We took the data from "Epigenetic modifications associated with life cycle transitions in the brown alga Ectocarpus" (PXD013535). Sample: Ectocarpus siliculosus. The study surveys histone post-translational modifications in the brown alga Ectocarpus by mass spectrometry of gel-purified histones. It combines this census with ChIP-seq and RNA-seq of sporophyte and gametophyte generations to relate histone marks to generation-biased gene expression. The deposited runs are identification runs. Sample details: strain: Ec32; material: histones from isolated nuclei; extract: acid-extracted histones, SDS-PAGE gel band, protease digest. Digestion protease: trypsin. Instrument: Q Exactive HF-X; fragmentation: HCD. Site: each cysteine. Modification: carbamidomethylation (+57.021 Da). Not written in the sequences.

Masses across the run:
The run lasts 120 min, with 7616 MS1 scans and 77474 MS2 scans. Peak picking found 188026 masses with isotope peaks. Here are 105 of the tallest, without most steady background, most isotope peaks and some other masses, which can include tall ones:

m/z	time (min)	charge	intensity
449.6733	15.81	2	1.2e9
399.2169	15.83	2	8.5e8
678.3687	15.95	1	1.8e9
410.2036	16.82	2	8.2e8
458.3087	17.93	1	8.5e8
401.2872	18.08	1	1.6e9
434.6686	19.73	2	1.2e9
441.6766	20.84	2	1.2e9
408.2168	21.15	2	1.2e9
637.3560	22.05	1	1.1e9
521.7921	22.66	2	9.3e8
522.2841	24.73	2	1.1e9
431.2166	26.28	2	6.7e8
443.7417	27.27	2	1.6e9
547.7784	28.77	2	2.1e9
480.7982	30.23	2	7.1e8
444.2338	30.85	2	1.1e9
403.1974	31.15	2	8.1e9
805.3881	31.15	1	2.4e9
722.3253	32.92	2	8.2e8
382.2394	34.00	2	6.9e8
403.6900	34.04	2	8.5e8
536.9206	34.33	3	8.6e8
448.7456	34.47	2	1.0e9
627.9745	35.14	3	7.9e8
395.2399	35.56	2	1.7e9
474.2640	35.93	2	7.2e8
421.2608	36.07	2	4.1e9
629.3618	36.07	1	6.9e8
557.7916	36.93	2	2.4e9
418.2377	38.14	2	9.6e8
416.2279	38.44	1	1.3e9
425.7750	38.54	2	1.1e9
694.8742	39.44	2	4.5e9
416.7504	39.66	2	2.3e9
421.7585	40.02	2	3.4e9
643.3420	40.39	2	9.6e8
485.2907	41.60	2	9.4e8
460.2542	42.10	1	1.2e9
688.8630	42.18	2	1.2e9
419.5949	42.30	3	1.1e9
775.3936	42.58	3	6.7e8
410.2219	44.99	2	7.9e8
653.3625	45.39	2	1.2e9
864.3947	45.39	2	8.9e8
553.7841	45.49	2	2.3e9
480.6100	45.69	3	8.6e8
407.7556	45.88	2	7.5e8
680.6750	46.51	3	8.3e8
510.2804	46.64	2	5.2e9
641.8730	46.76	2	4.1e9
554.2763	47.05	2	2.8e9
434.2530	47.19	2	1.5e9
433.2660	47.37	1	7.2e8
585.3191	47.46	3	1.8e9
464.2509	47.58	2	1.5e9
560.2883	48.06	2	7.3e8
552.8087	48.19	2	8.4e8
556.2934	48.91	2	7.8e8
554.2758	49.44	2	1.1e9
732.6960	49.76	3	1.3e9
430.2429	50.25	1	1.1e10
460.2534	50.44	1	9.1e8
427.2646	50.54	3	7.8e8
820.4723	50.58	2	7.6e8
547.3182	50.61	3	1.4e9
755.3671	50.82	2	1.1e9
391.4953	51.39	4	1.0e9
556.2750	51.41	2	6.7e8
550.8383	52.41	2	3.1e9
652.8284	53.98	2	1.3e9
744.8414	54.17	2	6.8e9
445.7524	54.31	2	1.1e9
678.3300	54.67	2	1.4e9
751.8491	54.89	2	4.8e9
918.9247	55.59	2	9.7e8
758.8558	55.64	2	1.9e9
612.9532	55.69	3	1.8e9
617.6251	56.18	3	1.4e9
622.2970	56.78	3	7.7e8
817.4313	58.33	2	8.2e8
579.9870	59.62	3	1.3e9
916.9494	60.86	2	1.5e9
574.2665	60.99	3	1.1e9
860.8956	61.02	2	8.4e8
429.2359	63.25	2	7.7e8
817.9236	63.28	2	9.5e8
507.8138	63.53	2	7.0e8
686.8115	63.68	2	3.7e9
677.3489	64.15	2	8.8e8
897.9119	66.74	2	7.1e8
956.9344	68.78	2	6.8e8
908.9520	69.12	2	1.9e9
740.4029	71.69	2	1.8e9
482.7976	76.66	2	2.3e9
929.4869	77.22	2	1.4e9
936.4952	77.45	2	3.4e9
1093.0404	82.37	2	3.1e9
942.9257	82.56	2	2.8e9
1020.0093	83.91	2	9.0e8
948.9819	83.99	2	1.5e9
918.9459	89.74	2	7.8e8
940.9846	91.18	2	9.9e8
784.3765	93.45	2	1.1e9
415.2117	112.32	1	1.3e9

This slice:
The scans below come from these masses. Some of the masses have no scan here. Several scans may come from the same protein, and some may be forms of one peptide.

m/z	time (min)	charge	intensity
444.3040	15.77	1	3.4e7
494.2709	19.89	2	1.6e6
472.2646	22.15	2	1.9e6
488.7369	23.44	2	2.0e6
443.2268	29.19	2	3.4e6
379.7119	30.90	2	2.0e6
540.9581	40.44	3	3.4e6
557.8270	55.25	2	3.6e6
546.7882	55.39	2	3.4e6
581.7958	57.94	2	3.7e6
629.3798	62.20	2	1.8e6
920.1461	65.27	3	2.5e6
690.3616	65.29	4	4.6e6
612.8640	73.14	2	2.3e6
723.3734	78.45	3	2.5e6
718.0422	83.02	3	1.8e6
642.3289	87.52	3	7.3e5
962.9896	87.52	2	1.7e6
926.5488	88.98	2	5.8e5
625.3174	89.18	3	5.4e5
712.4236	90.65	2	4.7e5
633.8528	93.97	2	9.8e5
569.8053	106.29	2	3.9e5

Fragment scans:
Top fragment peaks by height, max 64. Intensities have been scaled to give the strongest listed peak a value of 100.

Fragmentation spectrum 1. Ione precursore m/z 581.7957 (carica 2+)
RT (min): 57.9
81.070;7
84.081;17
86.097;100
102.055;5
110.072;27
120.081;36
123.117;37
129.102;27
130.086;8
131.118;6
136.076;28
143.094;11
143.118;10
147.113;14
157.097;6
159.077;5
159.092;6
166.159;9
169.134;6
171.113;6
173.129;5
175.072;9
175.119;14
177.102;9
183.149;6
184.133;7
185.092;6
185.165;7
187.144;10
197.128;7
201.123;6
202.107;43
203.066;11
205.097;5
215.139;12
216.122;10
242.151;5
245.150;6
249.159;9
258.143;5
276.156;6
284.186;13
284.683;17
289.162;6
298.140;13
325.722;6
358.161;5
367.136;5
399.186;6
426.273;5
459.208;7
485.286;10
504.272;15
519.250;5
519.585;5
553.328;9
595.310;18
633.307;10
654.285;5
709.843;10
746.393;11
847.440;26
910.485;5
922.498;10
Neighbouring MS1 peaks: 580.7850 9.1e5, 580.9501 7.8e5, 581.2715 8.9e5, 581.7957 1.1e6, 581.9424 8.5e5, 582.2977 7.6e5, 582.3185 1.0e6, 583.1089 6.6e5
Putative IDs:
1. DSITIEDIEK (almost certain)
From: Mg-protoporphyrin IX chelatase (chlI, D1J7A0)
Peak labels:
- 147.113: y1
- 276.156: y2
- 504.272: y4
- 633.307: y5
- 746.393: y6
- 847.440: y7
- 203.066: b2
- 129.102: y1-18
- 130.086: y1-17
- 258.143: y2-18
- 298.140: b3-18
- 399.186: b4-18
- 175.072: a2
- 358.161: internal IED
- 459.208: internal TIED
- 84.081: K-17 immonium
- 86.097: L/I immonium
- 102.055: E immonium

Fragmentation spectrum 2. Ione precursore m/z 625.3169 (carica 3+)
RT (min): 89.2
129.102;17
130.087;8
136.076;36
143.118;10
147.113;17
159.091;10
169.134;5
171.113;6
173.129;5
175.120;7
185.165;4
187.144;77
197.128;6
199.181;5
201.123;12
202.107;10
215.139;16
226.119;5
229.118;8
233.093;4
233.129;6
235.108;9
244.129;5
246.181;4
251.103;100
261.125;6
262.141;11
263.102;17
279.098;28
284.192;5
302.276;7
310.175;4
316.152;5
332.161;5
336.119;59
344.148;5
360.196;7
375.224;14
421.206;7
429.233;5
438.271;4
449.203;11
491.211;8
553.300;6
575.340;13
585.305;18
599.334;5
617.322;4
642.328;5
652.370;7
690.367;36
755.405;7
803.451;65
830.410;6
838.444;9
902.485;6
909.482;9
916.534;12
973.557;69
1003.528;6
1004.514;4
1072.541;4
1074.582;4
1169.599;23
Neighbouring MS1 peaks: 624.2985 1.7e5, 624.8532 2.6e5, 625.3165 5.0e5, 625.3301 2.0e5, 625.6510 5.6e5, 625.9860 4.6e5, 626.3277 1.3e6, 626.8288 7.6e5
Putative IDs:
1. TLFDLDPYAWVDKYK (almost certain)
From: Mg-protoporphyrin IX chelatase (chlI, D1J7A0)
Peak labels:
- 147.113: y1
- 310.175: y2
- 438.271: y3
- 553.300: y4
- 652.370: y5
- 838.444: y6
- 909.482: y7
- 1072.541: y8
- 1169.599: y9
- 585.305: y9(2+)
- 830.410: y13(2+)
- 215.139: b2
- 129.102: y1-18
- 130.087: y1-17
- 197.128: b2-18
- 187.144: a2
- 332.161: internal PYA
- 344.148: internal DLD
- 491.211: internal FDLD
- 136.076: Y immonium
- 159.091: W immonium

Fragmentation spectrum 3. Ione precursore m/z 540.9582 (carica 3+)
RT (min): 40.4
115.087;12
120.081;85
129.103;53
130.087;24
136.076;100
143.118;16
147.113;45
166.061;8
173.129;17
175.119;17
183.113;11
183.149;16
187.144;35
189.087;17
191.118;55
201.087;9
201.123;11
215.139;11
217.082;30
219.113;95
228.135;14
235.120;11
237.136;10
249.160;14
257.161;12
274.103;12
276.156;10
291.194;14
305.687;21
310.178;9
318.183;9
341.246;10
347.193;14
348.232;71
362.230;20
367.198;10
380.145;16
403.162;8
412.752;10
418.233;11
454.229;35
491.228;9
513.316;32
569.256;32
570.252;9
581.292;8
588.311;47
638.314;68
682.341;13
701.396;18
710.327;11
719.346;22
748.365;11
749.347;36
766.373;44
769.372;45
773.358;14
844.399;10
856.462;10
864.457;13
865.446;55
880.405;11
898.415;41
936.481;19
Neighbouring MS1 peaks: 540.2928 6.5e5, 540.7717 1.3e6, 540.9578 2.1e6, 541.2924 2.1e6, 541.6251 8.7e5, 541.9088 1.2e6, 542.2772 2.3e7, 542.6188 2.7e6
Putative IDs:
1. LRKDPLESIDSGYK (almost certain)
From: Mg-protoporphyrin IX chelatase (chlI, D1J7A0)
Peak labels:
- 147.113: y1
- 310.178: y2
- 367.198: y3
- 454.229: y4
- 569.256: y5
- 682.341: y6
- 769.372: y7
- 898.415: y8
- 513.316: b4
- 257.161: b4(2+)
- 305.687: b5(2+)
- 362.230: b6(2+)
- 129.103: y1-18
- 130.087: y1-17
- 880.405: y8-18
- 418.233: b7-17(2+)
- 136.076: Y immonium

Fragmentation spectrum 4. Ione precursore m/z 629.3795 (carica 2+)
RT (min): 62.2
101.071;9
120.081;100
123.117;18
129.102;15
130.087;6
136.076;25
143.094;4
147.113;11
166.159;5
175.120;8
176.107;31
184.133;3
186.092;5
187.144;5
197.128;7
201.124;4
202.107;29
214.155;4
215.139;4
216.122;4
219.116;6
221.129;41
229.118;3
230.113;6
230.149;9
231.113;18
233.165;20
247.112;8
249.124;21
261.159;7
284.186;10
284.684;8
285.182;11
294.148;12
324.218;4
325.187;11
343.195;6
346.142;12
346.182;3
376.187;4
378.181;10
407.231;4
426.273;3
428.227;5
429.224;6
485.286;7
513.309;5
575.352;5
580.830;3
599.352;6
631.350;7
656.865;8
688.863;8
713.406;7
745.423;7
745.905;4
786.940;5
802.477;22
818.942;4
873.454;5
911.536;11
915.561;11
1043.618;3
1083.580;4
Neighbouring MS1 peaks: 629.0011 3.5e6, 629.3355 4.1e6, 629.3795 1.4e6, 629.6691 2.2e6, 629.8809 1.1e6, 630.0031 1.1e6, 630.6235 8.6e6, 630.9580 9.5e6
Putative IDs:
1. ITQIGGISTLVR (highly likely)
From: Hypothetical leucine rich repeat protein (Esi_0150_0020, D7FKY6)
Peak labels:
- 175.120: y1
- 575.352: y5
- 802.477: y8
- 915.561: y9
- 1043.618: y10
- 215.139: b2
- 343.195: b3
- 513.309: b5
- 197.128: b2-18
- 325.187: b3-18
- 187.144: a2
- 101.071: Q immonium

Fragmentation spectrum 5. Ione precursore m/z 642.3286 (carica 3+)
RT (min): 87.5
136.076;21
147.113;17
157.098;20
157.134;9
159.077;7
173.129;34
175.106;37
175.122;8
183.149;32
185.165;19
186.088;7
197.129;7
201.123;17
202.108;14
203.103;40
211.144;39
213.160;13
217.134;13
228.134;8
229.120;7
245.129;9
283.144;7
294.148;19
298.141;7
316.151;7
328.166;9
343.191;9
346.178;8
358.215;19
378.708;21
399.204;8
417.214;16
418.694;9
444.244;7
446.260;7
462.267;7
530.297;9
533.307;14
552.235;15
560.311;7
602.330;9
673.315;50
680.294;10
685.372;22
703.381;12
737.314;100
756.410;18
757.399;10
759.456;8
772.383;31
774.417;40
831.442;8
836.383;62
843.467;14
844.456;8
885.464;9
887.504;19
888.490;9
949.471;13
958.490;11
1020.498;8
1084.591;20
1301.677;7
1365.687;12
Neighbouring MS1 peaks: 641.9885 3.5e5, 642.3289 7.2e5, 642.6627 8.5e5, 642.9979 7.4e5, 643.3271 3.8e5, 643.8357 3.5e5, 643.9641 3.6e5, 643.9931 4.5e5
Putative IDs:
1. TTPIFPFTAIVGQEEM(+15.99)K (almost certain)
From: Mg-protoporphyrin IX chelatase (chlI, D1J7A0)
Peak labels:
- 147.113: y1
- 294.148: y2
- 552.235: y4
- 680.294: y5
- 737.314: y6
- 836.383: y7
- 418.694: y7(2+)
- 949.471: y8
- 1020.498: y9
- 203.103: b2
- 560.311: b5
- 673.315: y6-64
- 772.383: y7-64
- 885.464: y8-64
- 1301.677: y12-64
- 175.106: a2
- 328.166: internal PFT-18
- 346.178: internal PFT
- 358.215: internal PIF
- 417.214: internal PFTA
- 530.297: internal PFTAI
- 703.381: internal PIFPFT

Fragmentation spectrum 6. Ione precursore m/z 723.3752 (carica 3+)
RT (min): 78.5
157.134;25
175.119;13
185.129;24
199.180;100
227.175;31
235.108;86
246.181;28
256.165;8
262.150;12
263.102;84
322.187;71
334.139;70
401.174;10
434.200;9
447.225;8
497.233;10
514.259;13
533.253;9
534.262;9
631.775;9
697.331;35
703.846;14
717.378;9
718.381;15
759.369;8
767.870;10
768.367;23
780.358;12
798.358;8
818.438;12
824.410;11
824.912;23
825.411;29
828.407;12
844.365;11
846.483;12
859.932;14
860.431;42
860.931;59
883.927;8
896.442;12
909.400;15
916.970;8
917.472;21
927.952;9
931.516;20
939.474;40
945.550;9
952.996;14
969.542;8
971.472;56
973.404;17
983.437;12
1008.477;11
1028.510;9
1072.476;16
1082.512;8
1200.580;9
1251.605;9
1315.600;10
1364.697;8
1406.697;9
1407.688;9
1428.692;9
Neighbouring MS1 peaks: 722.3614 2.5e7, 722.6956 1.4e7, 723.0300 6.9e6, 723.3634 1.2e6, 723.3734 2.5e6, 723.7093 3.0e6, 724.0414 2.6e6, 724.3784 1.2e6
Putative IDs:
1. IISAQNLLDKVEM(+15.99)PYDFR (almost certain)
From: Mg-protoporphyrin IX chelatase (chlI, D1J7A0)
Peak labels:
- 175.119: y1
- 322.187: y2
- 697.331: y5
- 844.365: y6
- 973.404: y7
- 1072.476: y8
- 1200.580: y9
- 1315.600: y10
- 1428.692: y11
- 828.407: y13(2+)
- 927.952: y15(2+)
- 971.472: y16(2+)
- 227.175: b2
- 1008.477: y8-64
- 1251.605: y10-64
- 883.927: y14-17(2+)
- 939.474: y16-64(2+)
- 199.180: a2
Probable second peptide in the scan: DFAIALESDEEVKALGDDVK [z=3] - y2 246.181, b2 263.102, b3 334.139, b4 447.225, y5 533.253, y7 717.378

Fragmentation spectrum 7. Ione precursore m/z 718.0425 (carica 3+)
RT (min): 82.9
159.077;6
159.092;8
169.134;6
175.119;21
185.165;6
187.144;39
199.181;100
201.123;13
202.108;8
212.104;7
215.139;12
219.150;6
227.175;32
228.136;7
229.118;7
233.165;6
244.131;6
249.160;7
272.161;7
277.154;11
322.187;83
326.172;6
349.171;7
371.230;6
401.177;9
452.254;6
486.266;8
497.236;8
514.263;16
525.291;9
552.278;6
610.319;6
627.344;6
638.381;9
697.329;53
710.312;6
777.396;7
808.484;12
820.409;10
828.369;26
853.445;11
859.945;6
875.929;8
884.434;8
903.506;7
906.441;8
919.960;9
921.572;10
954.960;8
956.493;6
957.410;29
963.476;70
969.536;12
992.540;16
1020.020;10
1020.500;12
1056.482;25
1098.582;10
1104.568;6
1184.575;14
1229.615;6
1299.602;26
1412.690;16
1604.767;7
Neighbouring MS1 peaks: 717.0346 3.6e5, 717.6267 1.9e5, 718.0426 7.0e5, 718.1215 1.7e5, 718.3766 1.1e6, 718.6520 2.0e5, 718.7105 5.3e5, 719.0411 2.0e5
Against scan 6, the neutral mass is about 16.00 Da lighter. The peaks in common include that scan's b2, y1, y2 and y5. Shifted by that mass: that scan's y6 to 828.369, y7 to 957.410, y8 to 1056.482, y9 to 1184.575, y10 to 1299.602.
Putative IDs:
1. IISAQNLLDKVEMPYDFR (almost certain)
From: Mg-protoporphyrin IX chelatase (chlI, D1J7A0)
Peak labels:
- 175.119: y1
- 322.187: y2
- 697.329: y5
- 349.171: y5(2+)
- 828.369: y6
- 957.410: y7
- 1056.482: y8
- 1184.575: y9
- 1299.602: y10
- 1412.690: y11
- 820.409: y13(2+)
- 884.434: y14(2+)
- 919.960: y15(2+)
- 963.476: y16(2+)
- 1020.020: y17(2+)
- 227.175: b2
- 627.344: b6
- 875.929: y14-17(2+)
- 954.960: y16-17(2+)
- 610.319: b6-17
- 199.181: a2
- 159.077: internal SA
- 201.123: internal IS
- 228.136: internal NL
- 229.118: internal LD
- 244.131: internal DK
- 272.161: internal ISA
- 401.177: internal SAQN

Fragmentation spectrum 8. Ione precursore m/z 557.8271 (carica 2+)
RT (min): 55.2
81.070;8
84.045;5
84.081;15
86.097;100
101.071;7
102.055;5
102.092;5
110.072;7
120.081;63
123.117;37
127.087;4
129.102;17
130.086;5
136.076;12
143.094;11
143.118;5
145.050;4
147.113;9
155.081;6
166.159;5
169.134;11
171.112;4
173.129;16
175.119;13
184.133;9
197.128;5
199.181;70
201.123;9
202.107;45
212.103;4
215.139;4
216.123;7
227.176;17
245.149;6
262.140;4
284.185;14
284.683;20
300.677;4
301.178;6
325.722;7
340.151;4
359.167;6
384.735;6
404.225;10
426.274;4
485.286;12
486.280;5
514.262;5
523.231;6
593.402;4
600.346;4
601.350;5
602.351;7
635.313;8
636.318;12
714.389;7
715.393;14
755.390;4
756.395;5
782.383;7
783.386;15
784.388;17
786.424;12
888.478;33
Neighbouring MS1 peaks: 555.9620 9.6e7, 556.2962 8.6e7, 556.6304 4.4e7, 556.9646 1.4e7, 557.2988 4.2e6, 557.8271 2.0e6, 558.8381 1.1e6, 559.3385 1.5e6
Compared with scan 7, the neutral mass is about 1037.47 Da lighter. The peaks in common include that scan's b2. Shifted by that mass: that scan's y9 to 147.113 (y1 here), y10 to 262.140 (y2 here).
Putative IDs:
1. IISAQNLLDK (highly likely)
From: Mg-protoporphyrin IX chelatase (chlI, D1J7A0)
Peak labels:
- 147.113: y1
- 262.140: y2
- 602.351: y5
- 888.478: y8
- 227.176: b2
- 129.102: y1-18
- 130.086: y1-17
- 199.181: a2
- 84.045: Q-17 immonium
- 84.081: K-17 immonium
- 86.097: L/I immonium
- 101.071: Q immonium

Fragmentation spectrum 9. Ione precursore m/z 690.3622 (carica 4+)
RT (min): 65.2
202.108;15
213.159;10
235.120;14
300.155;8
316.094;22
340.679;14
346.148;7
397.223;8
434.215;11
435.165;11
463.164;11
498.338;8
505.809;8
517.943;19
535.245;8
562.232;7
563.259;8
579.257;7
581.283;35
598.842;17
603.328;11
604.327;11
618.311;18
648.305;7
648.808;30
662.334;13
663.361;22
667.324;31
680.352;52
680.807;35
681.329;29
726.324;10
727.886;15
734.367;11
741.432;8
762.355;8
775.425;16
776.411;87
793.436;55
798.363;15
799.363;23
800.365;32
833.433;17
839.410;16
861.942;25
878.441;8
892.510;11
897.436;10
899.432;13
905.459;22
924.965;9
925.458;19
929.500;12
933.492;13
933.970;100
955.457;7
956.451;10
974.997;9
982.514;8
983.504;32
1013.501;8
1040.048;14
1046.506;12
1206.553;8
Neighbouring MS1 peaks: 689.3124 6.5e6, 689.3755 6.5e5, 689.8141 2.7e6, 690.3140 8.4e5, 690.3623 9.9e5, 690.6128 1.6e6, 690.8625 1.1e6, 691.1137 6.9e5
Putative IDs:
1. HPAQFVLVGSGNPEEGELRPQLLDR (almost certain)
From: Mg-protoporphyrin IX chelatase (chlI, D1J7A0)
Peak labels:
- 741.432: y6
- 505.809: y8(2+)
- 598.842: y10(2+)
- 663.361: y11(2+)
- 727.886: y12(2+)
- 776.411: y13(2+)
- 517.943: y13(3+)
- 833.433: y14(2+)
- 861.942: y15(2+)
- 905.459: y16(2+)
- 933.970: y17(2+)
- 983.504: y18(2+)
- 1040.048: y19(2+)
- 235.120: b2
- 434.215: b4
- 581.283: b5
- 680.352: b6
- 340.679: b6(2+)
- 793.436: b7
- 397.223: b7(2+)
- 892.510: b8
- 924.965: y17-18(2+)
- 925.458: y17-17(2+)
- 974.997: y18-17(2+)
- 775.425: b7-18
- 213.159: internal VL
- 300.155: internal GEL
Probable second peptide in the scan: QGM(+15.99)FVMPFM(+15.99)TR [z=2] - b5 579.257, y5 667.324, y6 798.363, y7 897.436

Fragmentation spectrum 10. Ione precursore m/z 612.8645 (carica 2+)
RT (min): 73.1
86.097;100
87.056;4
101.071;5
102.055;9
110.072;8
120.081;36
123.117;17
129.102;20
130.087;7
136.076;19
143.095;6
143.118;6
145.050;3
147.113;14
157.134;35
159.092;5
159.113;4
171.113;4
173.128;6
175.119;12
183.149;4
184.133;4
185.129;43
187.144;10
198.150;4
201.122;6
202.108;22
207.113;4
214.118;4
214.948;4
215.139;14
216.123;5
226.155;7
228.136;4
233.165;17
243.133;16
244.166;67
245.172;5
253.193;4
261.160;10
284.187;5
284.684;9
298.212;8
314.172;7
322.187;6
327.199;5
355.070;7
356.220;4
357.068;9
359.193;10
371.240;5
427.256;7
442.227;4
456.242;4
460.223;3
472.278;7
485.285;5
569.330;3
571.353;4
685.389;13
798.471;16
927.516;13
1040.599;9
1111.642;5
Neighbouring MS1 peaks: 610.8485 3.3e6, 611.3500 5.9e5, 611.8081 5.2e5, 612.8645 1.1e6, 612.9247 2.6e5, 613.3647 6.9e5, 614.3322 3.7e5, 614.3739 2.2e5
Putative IDs:
1. LALELNVIDPK (almost certain)
From: Mg-protoporphyrin IX chelatase (chlI, D1J7A0)
Peak labels:
- 147.113: y1
- 244.166: y2
- 359.193: y3
- 472.278: y4
- 685.389: y6
- 798.471: y7
- 927.516: y8
- 1040.599: y9
- 1111.642: y10
- 185.129: b2
- 298.212: b3
- 427.256: b4
- 129.102: y1-18
- 130.087: y1-17
- 226.155: y2-18
- 157.134: a2
- 214.118: internal NV
- 215.139: internal LE-28
- 228.136: internal LN
- 243.133: internal LE
- 314.172: internal ALE
- 356.220: internal LEL
- 442.227: internal NVID
- 456.242: internal ELNV
- 86.097: L/I immonium
- 87.056: N immonium
- 102.055: E immonium

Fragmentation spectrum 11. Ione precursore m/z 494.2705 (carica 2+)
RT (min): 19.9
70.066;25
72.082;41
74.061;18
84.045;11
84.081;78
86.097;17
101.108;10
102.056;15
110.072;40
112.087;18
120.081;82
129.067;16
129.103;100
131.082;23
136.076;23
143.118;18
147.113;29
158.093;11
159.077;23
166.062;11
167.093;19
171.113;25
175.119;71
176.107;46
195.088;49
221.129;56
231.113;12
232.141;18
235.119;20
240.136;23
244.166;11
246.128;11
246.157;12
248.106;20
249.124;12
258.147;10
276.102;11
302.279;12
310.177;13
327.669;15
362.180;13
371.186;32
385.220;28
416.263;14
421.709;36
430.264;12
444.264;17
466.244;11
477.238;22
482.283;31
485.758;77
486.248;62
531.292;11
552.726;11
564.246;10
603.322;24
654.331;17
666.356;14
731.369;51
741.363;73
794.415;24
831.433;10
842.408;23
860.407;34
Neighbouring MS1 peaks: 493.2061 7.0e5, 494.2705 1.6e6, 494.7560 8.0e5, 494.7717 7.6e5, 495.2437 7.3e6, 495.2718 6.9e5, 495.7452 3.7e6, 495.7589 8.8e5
Putative IDs:
1. RLDVQSNR (highly likely)
From: Hypothetical leucine rich repeat protein (Esi_0150_0020, D7FKY6)
Peak labels:
- 175.119: y1
- 603.322: y5
- 831.433: y7
- 385.220: b3
- 158.093: y1-17
- 486.248: y4-18
- 485.758: p-17(2+)
- 72.082: V immonium
- 84.045: Q-17 immonium
- 86.097: L/I immonium
- 112.087: R-17 immonium
Probable second peptide in the scan: FTSGDHVAR [z=2] - y2 246.157, b2 249.124, y4 482.283, y6 654.331, y7 741.363, y8 842.408

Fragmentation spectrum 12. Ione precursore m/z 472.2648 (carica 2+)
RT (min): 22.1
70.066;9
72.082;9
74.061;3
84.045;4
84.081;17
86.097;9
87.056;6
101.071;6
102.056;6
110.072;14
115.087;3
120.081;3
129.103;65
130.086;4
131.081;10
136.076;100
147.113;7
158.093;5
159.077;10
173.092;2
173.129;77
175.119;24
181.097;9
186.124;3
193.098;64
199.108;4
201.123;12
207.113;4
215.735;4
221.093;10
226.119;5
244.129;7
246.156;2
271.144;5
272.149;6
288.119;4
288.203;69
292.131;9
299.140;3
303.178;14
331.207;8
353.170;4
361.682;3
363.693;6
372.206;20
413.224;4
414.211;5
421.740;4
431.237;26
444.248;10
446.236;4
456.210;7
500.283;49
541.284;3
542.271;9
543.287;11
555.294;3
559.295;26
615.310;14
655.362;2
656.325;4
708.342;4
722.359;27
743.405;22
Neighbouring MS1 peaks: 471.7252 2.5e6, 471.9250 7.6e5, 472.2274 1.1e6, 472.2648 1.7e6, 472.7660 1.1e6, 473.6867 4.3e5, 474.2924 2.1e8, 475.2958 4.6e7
Putative IDs:
1. TVKDPDLR (almost certain)
From: Mg-protoporphyrin IX chelatase (chlI, D1J7A0)
Peak labels:
- 175.119: y1
- 288.203: y2
- 500.283: y4
- 615.310: y5
- 743.405: y6
- 372.206: y6(2+)
- 421.740: y7(2+)
- 201.123: b2
- 444.248: b4
- 656.325: b6
- 158.093: y1-17
- 363.693: y6-17(2+)
- 413.224: y7-17(2+)
- 74.061: a1
- 173.129: a2
- 456.210: internal KDPD
- 70.066: P immonium
- 72.082: V immonium
- 84.081: K-17 immonium
- 86.097: L/I immonium
Probable second peptide in the scan: GYYQQGAR [z=2] - b2 221.093, y2 246.156, y3 303.178, y4 431.237, y5 559.295, y6 722.359

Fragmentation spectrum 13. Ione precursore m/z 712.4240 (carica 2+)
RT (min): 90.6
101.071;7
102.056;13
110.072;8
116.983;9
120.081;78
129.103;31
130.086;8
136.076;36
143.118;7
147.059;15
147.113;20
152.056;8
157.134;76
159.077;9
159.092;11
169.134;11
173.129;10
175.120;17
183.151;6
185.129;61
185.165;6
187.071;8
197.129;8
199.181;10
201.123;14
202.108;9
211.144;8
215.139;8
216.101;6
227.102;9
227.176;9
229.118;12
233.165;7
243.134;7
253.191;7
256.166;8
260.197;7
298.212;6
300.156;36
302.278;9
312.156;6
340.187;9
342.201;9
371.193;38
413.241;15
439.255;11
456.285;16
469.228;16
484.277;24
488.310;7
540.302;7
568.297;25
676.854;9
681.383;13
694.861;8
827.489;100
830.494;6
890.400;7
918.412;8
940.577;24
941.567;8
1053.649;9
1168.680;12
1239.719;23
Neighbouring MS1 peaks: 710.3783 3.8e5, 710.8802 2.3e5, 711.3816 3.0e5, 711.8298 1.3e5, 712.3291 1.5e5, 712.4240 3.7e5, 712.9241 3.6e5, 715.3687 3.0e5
Putative IDs:
1. AIADLLPEIEVIK (almost certain)
From: Mg-protoporphyrin IX chelatase (chlI, D1J7A0)
Peak labels:
- 147.113: y1
- 260.197: y2
- 488.310: y4
- 827.489: y7
- 940.577: y8
- 1053.649: y9
- 1168.680: y10
- 1239.719: y11
- 185.129: b2
- 256.166: b3
- 371.193: b4
- 484.277: b5
- 129.103: y1-18
- 130.086: y1-17
- 157.134: a2
- 456.285: a5
- 159.077: internal AD-28
- 183.151: internal LP-28
- 187.071: internal AD
- 199.181: internal LL-28
- 201.123: internal DL-28
- 211.144: internal LP
- 215.139: internal EI-28
- 227.102: internal PE
- 227.176: internal LL
- 229.118: internal DL
- 243.134: internal EI
- 300.156: internal IAD
- 340.187: internal LPE
- 342.201: internal DLL
- 413.241: internal IADL
- 439.255: internal DLLP
- 469.228: internal PEIE
- 568.297: internal PEIEV
- 681.383: internal PEIEVI
- 102.056: E immonium

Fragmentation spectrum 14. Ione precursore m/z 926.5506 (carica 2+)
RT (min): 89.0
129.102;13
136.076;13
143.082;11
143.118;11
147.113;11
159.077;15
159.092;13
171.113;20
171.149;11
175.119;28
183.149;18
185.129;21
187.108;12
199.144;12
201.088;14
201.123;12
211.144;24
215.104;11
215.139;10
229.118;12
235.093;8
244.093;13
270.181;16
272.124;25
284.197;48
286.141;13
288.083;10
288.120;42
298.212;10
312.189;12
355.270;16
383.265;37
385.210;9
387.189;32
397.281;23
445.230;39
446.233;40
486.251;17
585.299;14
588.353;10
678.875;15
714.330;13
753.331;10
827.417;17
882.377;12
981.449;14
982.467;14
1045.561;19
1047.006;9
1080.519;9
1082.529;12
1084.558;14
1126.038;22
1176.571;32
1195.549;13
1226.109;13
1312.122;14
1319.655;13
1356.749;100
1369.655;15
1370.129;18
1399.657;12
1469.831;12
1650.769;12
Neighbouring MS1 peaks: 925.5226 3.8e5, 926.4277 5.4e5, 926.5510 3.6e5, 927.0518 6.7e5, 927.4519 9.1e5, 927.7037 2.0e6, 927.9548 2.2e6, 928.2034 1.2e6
Putative IDs:
1. LAVVLPTLTQIDATAVAR (highly likely)
From: Hypothetical leucine rich repeat protein (Esi_0150_0020, D7FKY6)
Peak labels:
- 175.119: y1
- 1045.561: y10
- 1356.749: y13
- 678.875: y13(2+)
- 1469.831: y14
- 185.129: b2
- 284.197: b3
- 383.265: b4
- 355.270: a4
- 270.181: internal AVV
- 288.120: internal DAT

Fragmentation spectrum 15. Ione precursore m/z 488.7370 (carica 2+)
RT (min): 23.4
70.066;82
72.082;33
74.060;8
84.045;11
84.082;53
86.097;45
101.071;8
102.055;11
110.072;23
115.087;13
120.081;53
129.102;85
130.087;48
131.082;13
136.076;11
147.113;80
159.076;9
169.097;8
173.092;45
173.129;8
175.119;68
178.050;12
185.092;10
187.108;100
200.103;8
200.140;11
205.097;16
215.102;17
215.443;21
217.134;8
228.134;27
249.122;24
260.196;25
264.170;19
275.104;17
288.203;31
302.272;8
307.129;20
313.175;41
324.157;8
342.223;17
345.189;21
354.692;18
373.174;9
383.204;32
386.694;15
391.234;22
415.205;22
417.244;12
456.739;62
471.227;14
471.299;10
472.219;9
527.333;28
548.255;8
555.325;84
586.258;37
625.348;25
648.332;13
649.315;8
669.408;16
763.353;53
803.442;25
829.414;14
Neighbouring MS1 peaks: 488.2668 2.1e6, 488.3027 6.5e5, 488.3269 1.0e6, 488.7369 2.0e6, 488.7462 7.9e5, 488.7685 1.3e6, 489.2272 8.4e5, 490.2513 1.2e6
Putative IDs:
1. FGM(+15.99)HAEIR (almost certain)
From: Mg-protoporphyrin IX chelatase (chlI, D1J7A0)
Peak labels:
- 175.119: y1
- 288.203: y2
- 417.244: y3
- 625.348: y5
- 313.175: y5(2+)
- 386.694: y6(2+)
- 415.205: y7(2+)
- 205.097: b2
- 354.692: y6-64(2+)
- 383.204: y7-64(2+)
- 456.739: p-64(2+)
- 84.045: E-18 immonium
- 86.097: L/I immonium
- 102.055: E immonium
- 110.072: H immonium
- 120.081: F immonium

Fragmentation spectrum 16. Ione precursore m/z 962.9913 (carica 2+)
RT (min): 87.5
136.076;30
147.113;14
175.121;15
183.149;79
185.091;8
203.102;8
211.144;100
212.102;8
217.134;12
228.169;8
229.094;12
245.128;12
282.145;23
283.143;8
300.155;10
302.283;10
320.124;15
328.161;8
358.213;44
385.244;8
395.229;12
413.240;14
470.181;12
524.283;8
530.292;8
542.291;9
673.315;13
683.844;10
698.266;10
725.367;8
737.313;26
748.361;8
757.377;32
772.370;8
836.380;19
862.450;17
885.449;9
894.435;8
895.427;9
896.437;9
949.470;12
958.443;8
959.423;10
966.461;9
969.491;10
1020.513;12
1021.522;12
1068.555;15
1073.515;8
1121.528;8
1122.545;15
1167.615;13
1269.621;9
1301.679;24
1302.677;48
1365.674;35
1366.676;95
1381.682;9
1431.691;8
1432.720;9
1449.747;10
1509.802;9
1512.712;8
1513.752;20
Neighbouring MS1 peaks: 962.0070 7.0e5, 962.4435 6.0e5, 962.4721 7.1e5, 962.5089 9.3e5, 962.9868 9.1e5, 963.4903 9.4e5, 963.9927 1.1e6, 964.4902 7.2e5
Same neutral mass as scan 5, at another charge and at about the same time. Recurring here: that scan's b2, y1, y6, y7, y8 and y9.
Putative IDs:
1. TTPIFPFTAIVGQEEM(+15.99)K (almost certain)
From: Mg-protoporphyrin IX chelatase (chlI, D1J7A0)
Peak labels:
- 147.113: y1
- 737.313: y6
- 836.380: y7
- 949.470: y8
- 1020.513: y9
- 1365.674: y12
- 203.102: b2
- 300.155: b3
- 413.240: b4
- 673.315: y6-64
- 1301.679: y12-64
- 748.361: y13-17(2+)
- 185.091: b2-18
- 282.145: b3-18
- 395.229: b4-18
- 542.291: b5-18
- 385.244: a4
- 1021.522: y9 13C

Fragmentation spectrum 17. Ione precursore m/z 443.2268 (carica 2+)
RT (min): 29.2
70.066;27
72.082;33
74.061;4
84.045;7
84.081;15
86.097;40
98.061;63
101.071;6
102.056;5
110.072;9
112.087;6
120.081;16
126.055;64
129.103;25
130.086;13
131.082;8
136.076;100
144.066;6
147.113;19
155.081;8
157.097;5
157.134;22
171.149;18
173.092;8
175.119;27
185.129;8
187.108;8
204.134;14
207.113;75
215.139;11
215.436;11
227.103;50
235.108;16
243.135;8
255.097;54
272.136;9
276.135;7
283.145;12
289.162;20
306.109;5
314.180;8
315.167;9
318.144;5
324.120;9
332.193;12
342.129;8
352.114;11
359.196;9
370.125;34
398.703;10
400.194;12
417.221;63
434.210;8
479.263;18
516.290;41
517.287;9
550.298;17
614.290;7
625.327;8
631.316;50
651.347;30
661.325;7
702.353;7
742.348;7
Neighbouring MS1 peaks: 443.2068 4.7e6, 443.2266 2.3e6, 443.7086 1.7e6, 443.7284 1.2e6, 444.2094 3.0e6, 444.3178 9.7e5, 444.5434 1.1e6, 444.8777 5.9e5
Putative IDs:
1. AYTAFQGK (almost certain)
From: Mg-protoporphyrin IX chelatase (chlI, D1J7A0)
Peak labels:
- 147.113: y1
- 204.134: y2
- 332.193: y3
- 479.263: y4
- 550.298: y5
- 651.347: y6
- 235.108: b2
- 129.103: y1-18
- 130.086: y1-17
- 187.108: y2-17
- 314.180: y3-18
- 315.167: y3-17
- 398.703: y7-18(2+)
- 318.144: b3-18
- 207.113: a2
- 74.061: T immonium
- 84.045: Q-17 immonium
- 84.081: K-17 immonium
- 101.071: Q immonium
- 120.081: F immonium
- 136.076: Y immonium

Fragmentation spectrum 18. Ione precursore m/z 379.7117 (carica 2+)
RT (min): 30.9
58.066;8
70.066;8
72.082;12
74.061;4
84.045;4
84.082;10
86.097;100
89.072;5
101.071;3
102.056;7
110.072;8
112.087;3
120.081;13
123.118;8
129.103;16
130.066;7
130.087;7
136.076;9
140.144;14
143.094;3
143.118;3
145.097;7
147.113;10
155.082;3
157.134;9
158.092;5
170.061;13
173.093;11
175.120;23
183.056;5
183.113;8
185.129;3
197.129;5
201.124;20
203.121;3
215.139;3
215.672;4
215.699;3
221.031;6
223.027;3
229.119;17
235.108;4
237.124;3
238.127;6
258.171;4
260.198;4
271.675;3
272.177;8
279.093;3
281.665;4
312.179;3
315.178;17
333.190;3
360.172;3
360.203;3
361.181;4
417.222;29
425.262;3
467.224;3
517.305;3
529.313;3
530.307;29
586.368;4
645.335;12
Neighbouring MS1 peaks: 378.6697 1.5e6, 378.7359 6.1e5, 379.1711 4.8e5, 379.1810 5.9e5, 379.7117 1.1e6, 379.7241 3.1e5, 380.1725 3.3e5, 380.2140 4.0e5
Putative IDs:
1. LDLGANR (more likely than not)
From: Hypothetical leucine rich repeat protein (Esi_0150_0020, D7FKY6), if the peptide is right
Peak labels:
- 175.120: y1
- 360.203: y3
- 417.222: y4
- 530.307: y5
- 645.335: y6
- 229.119: b2
- 158.092: y1-17
- 201.124: a2
- 86.097: L/I immonium
- 112.087: R-17 immonium

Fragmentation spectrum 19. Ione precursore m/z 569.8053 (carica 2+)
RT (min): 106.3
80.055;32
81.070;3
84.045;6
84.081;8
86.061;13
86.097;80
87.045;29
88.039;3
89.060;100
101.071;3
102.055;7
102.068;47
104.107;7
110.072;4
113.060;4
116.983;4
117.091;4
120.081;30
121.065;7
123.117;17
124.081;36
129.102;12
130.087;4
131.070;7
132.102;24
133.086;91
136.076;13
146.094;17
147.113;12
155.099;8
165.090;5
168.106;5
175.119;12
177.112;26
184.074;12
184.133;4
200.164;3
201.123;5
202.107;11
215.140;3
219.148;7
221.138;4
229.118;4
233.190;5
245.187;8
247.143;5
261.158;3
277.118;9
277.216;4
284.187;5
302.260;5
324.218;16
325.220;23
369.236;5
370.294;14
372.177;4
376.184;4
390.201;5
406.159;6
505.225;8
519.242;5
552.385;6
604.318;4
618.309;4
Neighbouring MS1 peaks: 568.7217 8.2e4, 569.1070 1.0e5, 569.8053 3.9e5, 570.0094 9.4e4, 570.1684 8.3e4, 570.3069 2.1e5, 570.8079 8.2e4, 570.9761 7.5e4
Putative IDs:
1. VFEEIFEII (almost certain)
From: Mg-protoporphyrin IX chelatase (chlI, D1J7A0)
Peak labels:
- 132.102: y1
- 245.187: y2
- 247.143: b2
- 376.184: b3
- 505.225: b4
- 618.309: b5
- 219.148: a2
- 84.045: E-18 immonium
- 86.097: L/I immonium
- 102.055: E immonium
- 120.081: F immonium

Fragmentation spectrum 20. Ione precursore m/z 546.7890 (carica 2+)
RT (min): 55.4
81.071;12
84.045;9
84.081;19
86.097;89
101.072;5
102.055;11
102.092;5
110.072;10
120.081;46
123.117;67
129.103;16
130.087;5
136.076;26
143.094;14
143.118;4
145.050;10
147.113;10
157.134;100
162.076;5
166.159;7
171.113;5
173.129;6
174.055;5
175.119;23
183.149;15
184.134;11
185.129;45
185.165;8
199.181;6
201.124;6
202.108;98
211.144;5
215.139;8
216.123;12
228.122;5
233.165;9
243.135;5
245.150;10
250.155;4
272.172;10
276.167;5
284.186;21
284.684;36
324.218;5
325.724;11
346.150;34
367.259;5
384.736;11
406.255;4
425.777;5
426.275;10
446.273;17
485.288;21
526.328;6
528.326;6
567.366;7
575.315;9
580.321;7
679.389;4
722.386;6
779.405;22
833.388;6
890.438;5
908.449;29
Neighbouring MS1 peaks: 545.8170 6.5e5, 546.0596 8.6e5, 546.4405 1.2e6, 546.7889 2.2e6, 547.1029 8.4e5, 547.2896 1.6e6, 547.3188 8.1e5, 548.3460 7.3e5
Putative IDs:
1. AIEGFEGLTR (almost certain)
From: Hypothetical leucine rich repeat protein (Esi_0150_0020, D7FKY6)
Peak labels:
- 175.119: y1
- 276.167: y2
- 446.273: y4
- 575.315: y5
- 722.386: y6
- 779.405: y7
- 908.449: y8
- 185.129: b2
- 890.438: y8-18
- 157.134: a2
- 84.045: E-18 immonium
- 86.097: L/I immonium
- 102.055: E immonium
- 120.081: F immonium

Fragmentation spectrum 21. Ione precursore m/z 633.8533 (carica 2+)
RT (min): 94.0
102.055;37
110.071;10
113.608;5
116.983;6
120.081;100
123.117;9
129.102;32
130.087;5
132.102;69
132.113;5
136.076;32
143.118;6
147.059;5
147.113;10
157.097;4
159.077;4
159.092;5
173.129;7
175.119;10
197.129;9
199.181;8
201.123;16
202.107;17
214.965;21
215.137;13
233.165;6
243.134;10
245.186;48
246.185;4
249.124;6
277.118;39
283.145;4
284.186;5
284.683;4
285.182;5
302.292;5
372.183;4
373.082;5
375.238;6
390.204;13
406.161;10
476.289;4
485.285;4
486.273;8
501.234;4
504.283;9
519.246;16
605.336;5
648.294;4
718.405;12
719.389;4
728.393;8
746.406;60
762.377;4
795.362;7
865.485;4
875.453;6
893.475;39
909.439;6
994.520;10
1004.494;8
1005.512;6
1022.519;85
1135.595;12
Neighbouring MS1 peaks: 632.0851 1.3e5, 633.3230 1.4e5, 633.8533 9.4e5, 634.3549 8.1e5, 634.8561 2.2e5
Compared with scan 19, the neutral mass is about 128.10 Da heavier. The peaks in common include that scan's y1 and y2. Moved by the same mass: that scan's b2 to 375.238 (b3 here), b3 to 504.283 (b4 here), b5 to 746.406 (b6 here).
Putative IDs:
1. KVFEEIFEII (almost certain)
From: Mg-protoporphyrin IX chelatase (chlI, D1J7A0)
Peak labels:
- 132.102: y1
- 245.186: y2
- 375.238: b3
- 504.283: b4
- 746.406: b6
- 893.475: b7
- 1022.519: b8
- 1135.595: b9
- 486.273: b4-18
- 728.393: b6-18
- 476.289: a4
- 865.485: a7
- 994.520: a8
- 215.137: internal EI-28
- 243.134: internal EI
- 249.124: internal FE-28
- 277.118: internal FE
- 390.204: internal EIF
- 406.161: internal FEE
- 519.246: internal FEEI
- 102.055: E immonium
- 120.081: F immonium

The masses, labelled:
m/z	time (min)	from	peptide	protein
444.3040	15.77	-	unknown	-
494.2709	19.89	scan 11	RLDVQSNR	Hypothetical leucine rich repeat protein (D7FKY6)
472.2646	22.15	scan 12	TVKDPDLR	chlI
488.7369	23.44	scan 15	FGM(+15.99)HAEIR	chlI
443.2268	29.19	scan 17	AYTAFQGK	chlI
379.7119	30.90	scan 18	LDLGANR (uncertain)	Hypothetical leucine rich repeat protein (D7FKY6), if the peptide is right
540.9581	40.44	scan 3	LRKDPLESIDSGYK	chlI
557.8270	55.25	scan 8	IISAQNLLDK	chlI
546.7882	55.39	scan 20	AIEGFEGLTR	Hypothetical leucine rich repeat protein (D7FKY6)
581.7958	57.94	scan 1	DSITIEDIEK	chlI
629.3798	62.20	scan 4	ITQIGGISTLVR	Hypothetical leucine rich repeat protein (D7FKY6)
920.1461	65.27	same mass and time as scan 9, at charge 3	HPAQFVLVGSGNPEEGELRPQLLDR	chlI
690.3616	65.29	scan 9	HPAQFVLVGSGNPEEGELRPQLLDR	chlI
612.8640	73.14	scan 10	LALELNVIDPK	chlI
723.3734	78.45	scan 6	IISAQNLLDKVEM(+15.99)PYDFR	chlI
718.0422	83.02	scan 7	IISAQNLLDKVEMPYDFR	chlI
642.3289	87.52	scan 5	TTPIFPFTAIVGQEEM(+15.99)K	chlI
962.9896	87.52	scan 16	TTPIFPFTAIVGQEEM(+15.99)K	chlI
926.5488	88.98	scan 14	LAVVLPTLTQIDATAVAR	Hypothetical leucine rich repeat protein (D7FKY6)
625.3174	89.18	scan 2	TLFDLDPYAWVDKYK	chlI
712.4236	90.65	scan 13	AIADLLPEIEVIK	chlI
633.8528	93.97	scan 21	KVFEEIFEII	chlI
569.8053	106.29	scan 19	VFEEIFEII	chlI

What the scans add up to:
- Scans 1, 2, 3, 5, 6, 7, 8, 9, 10, 12, 13, 15, 16, 17, 19 and 21: 14 peptides of Mg-protoporphyrin IX chelatase (chlI, D1J7A0). These scans cover residues 10-37, 57-69, 172-212, 220-234, 244-261, 288-305, 315-328 and 331-340 of its 340 residues.
- Scans 4, 11, 14 and 20: 4 peptides of Hypothetical leucine rich repeat protein (Esi_0150_0020, D7FKY6). These scans cover residues 252-261, 294-305, 308-315 and 417-434 of its 434 residues. Scan 18 may belong here too.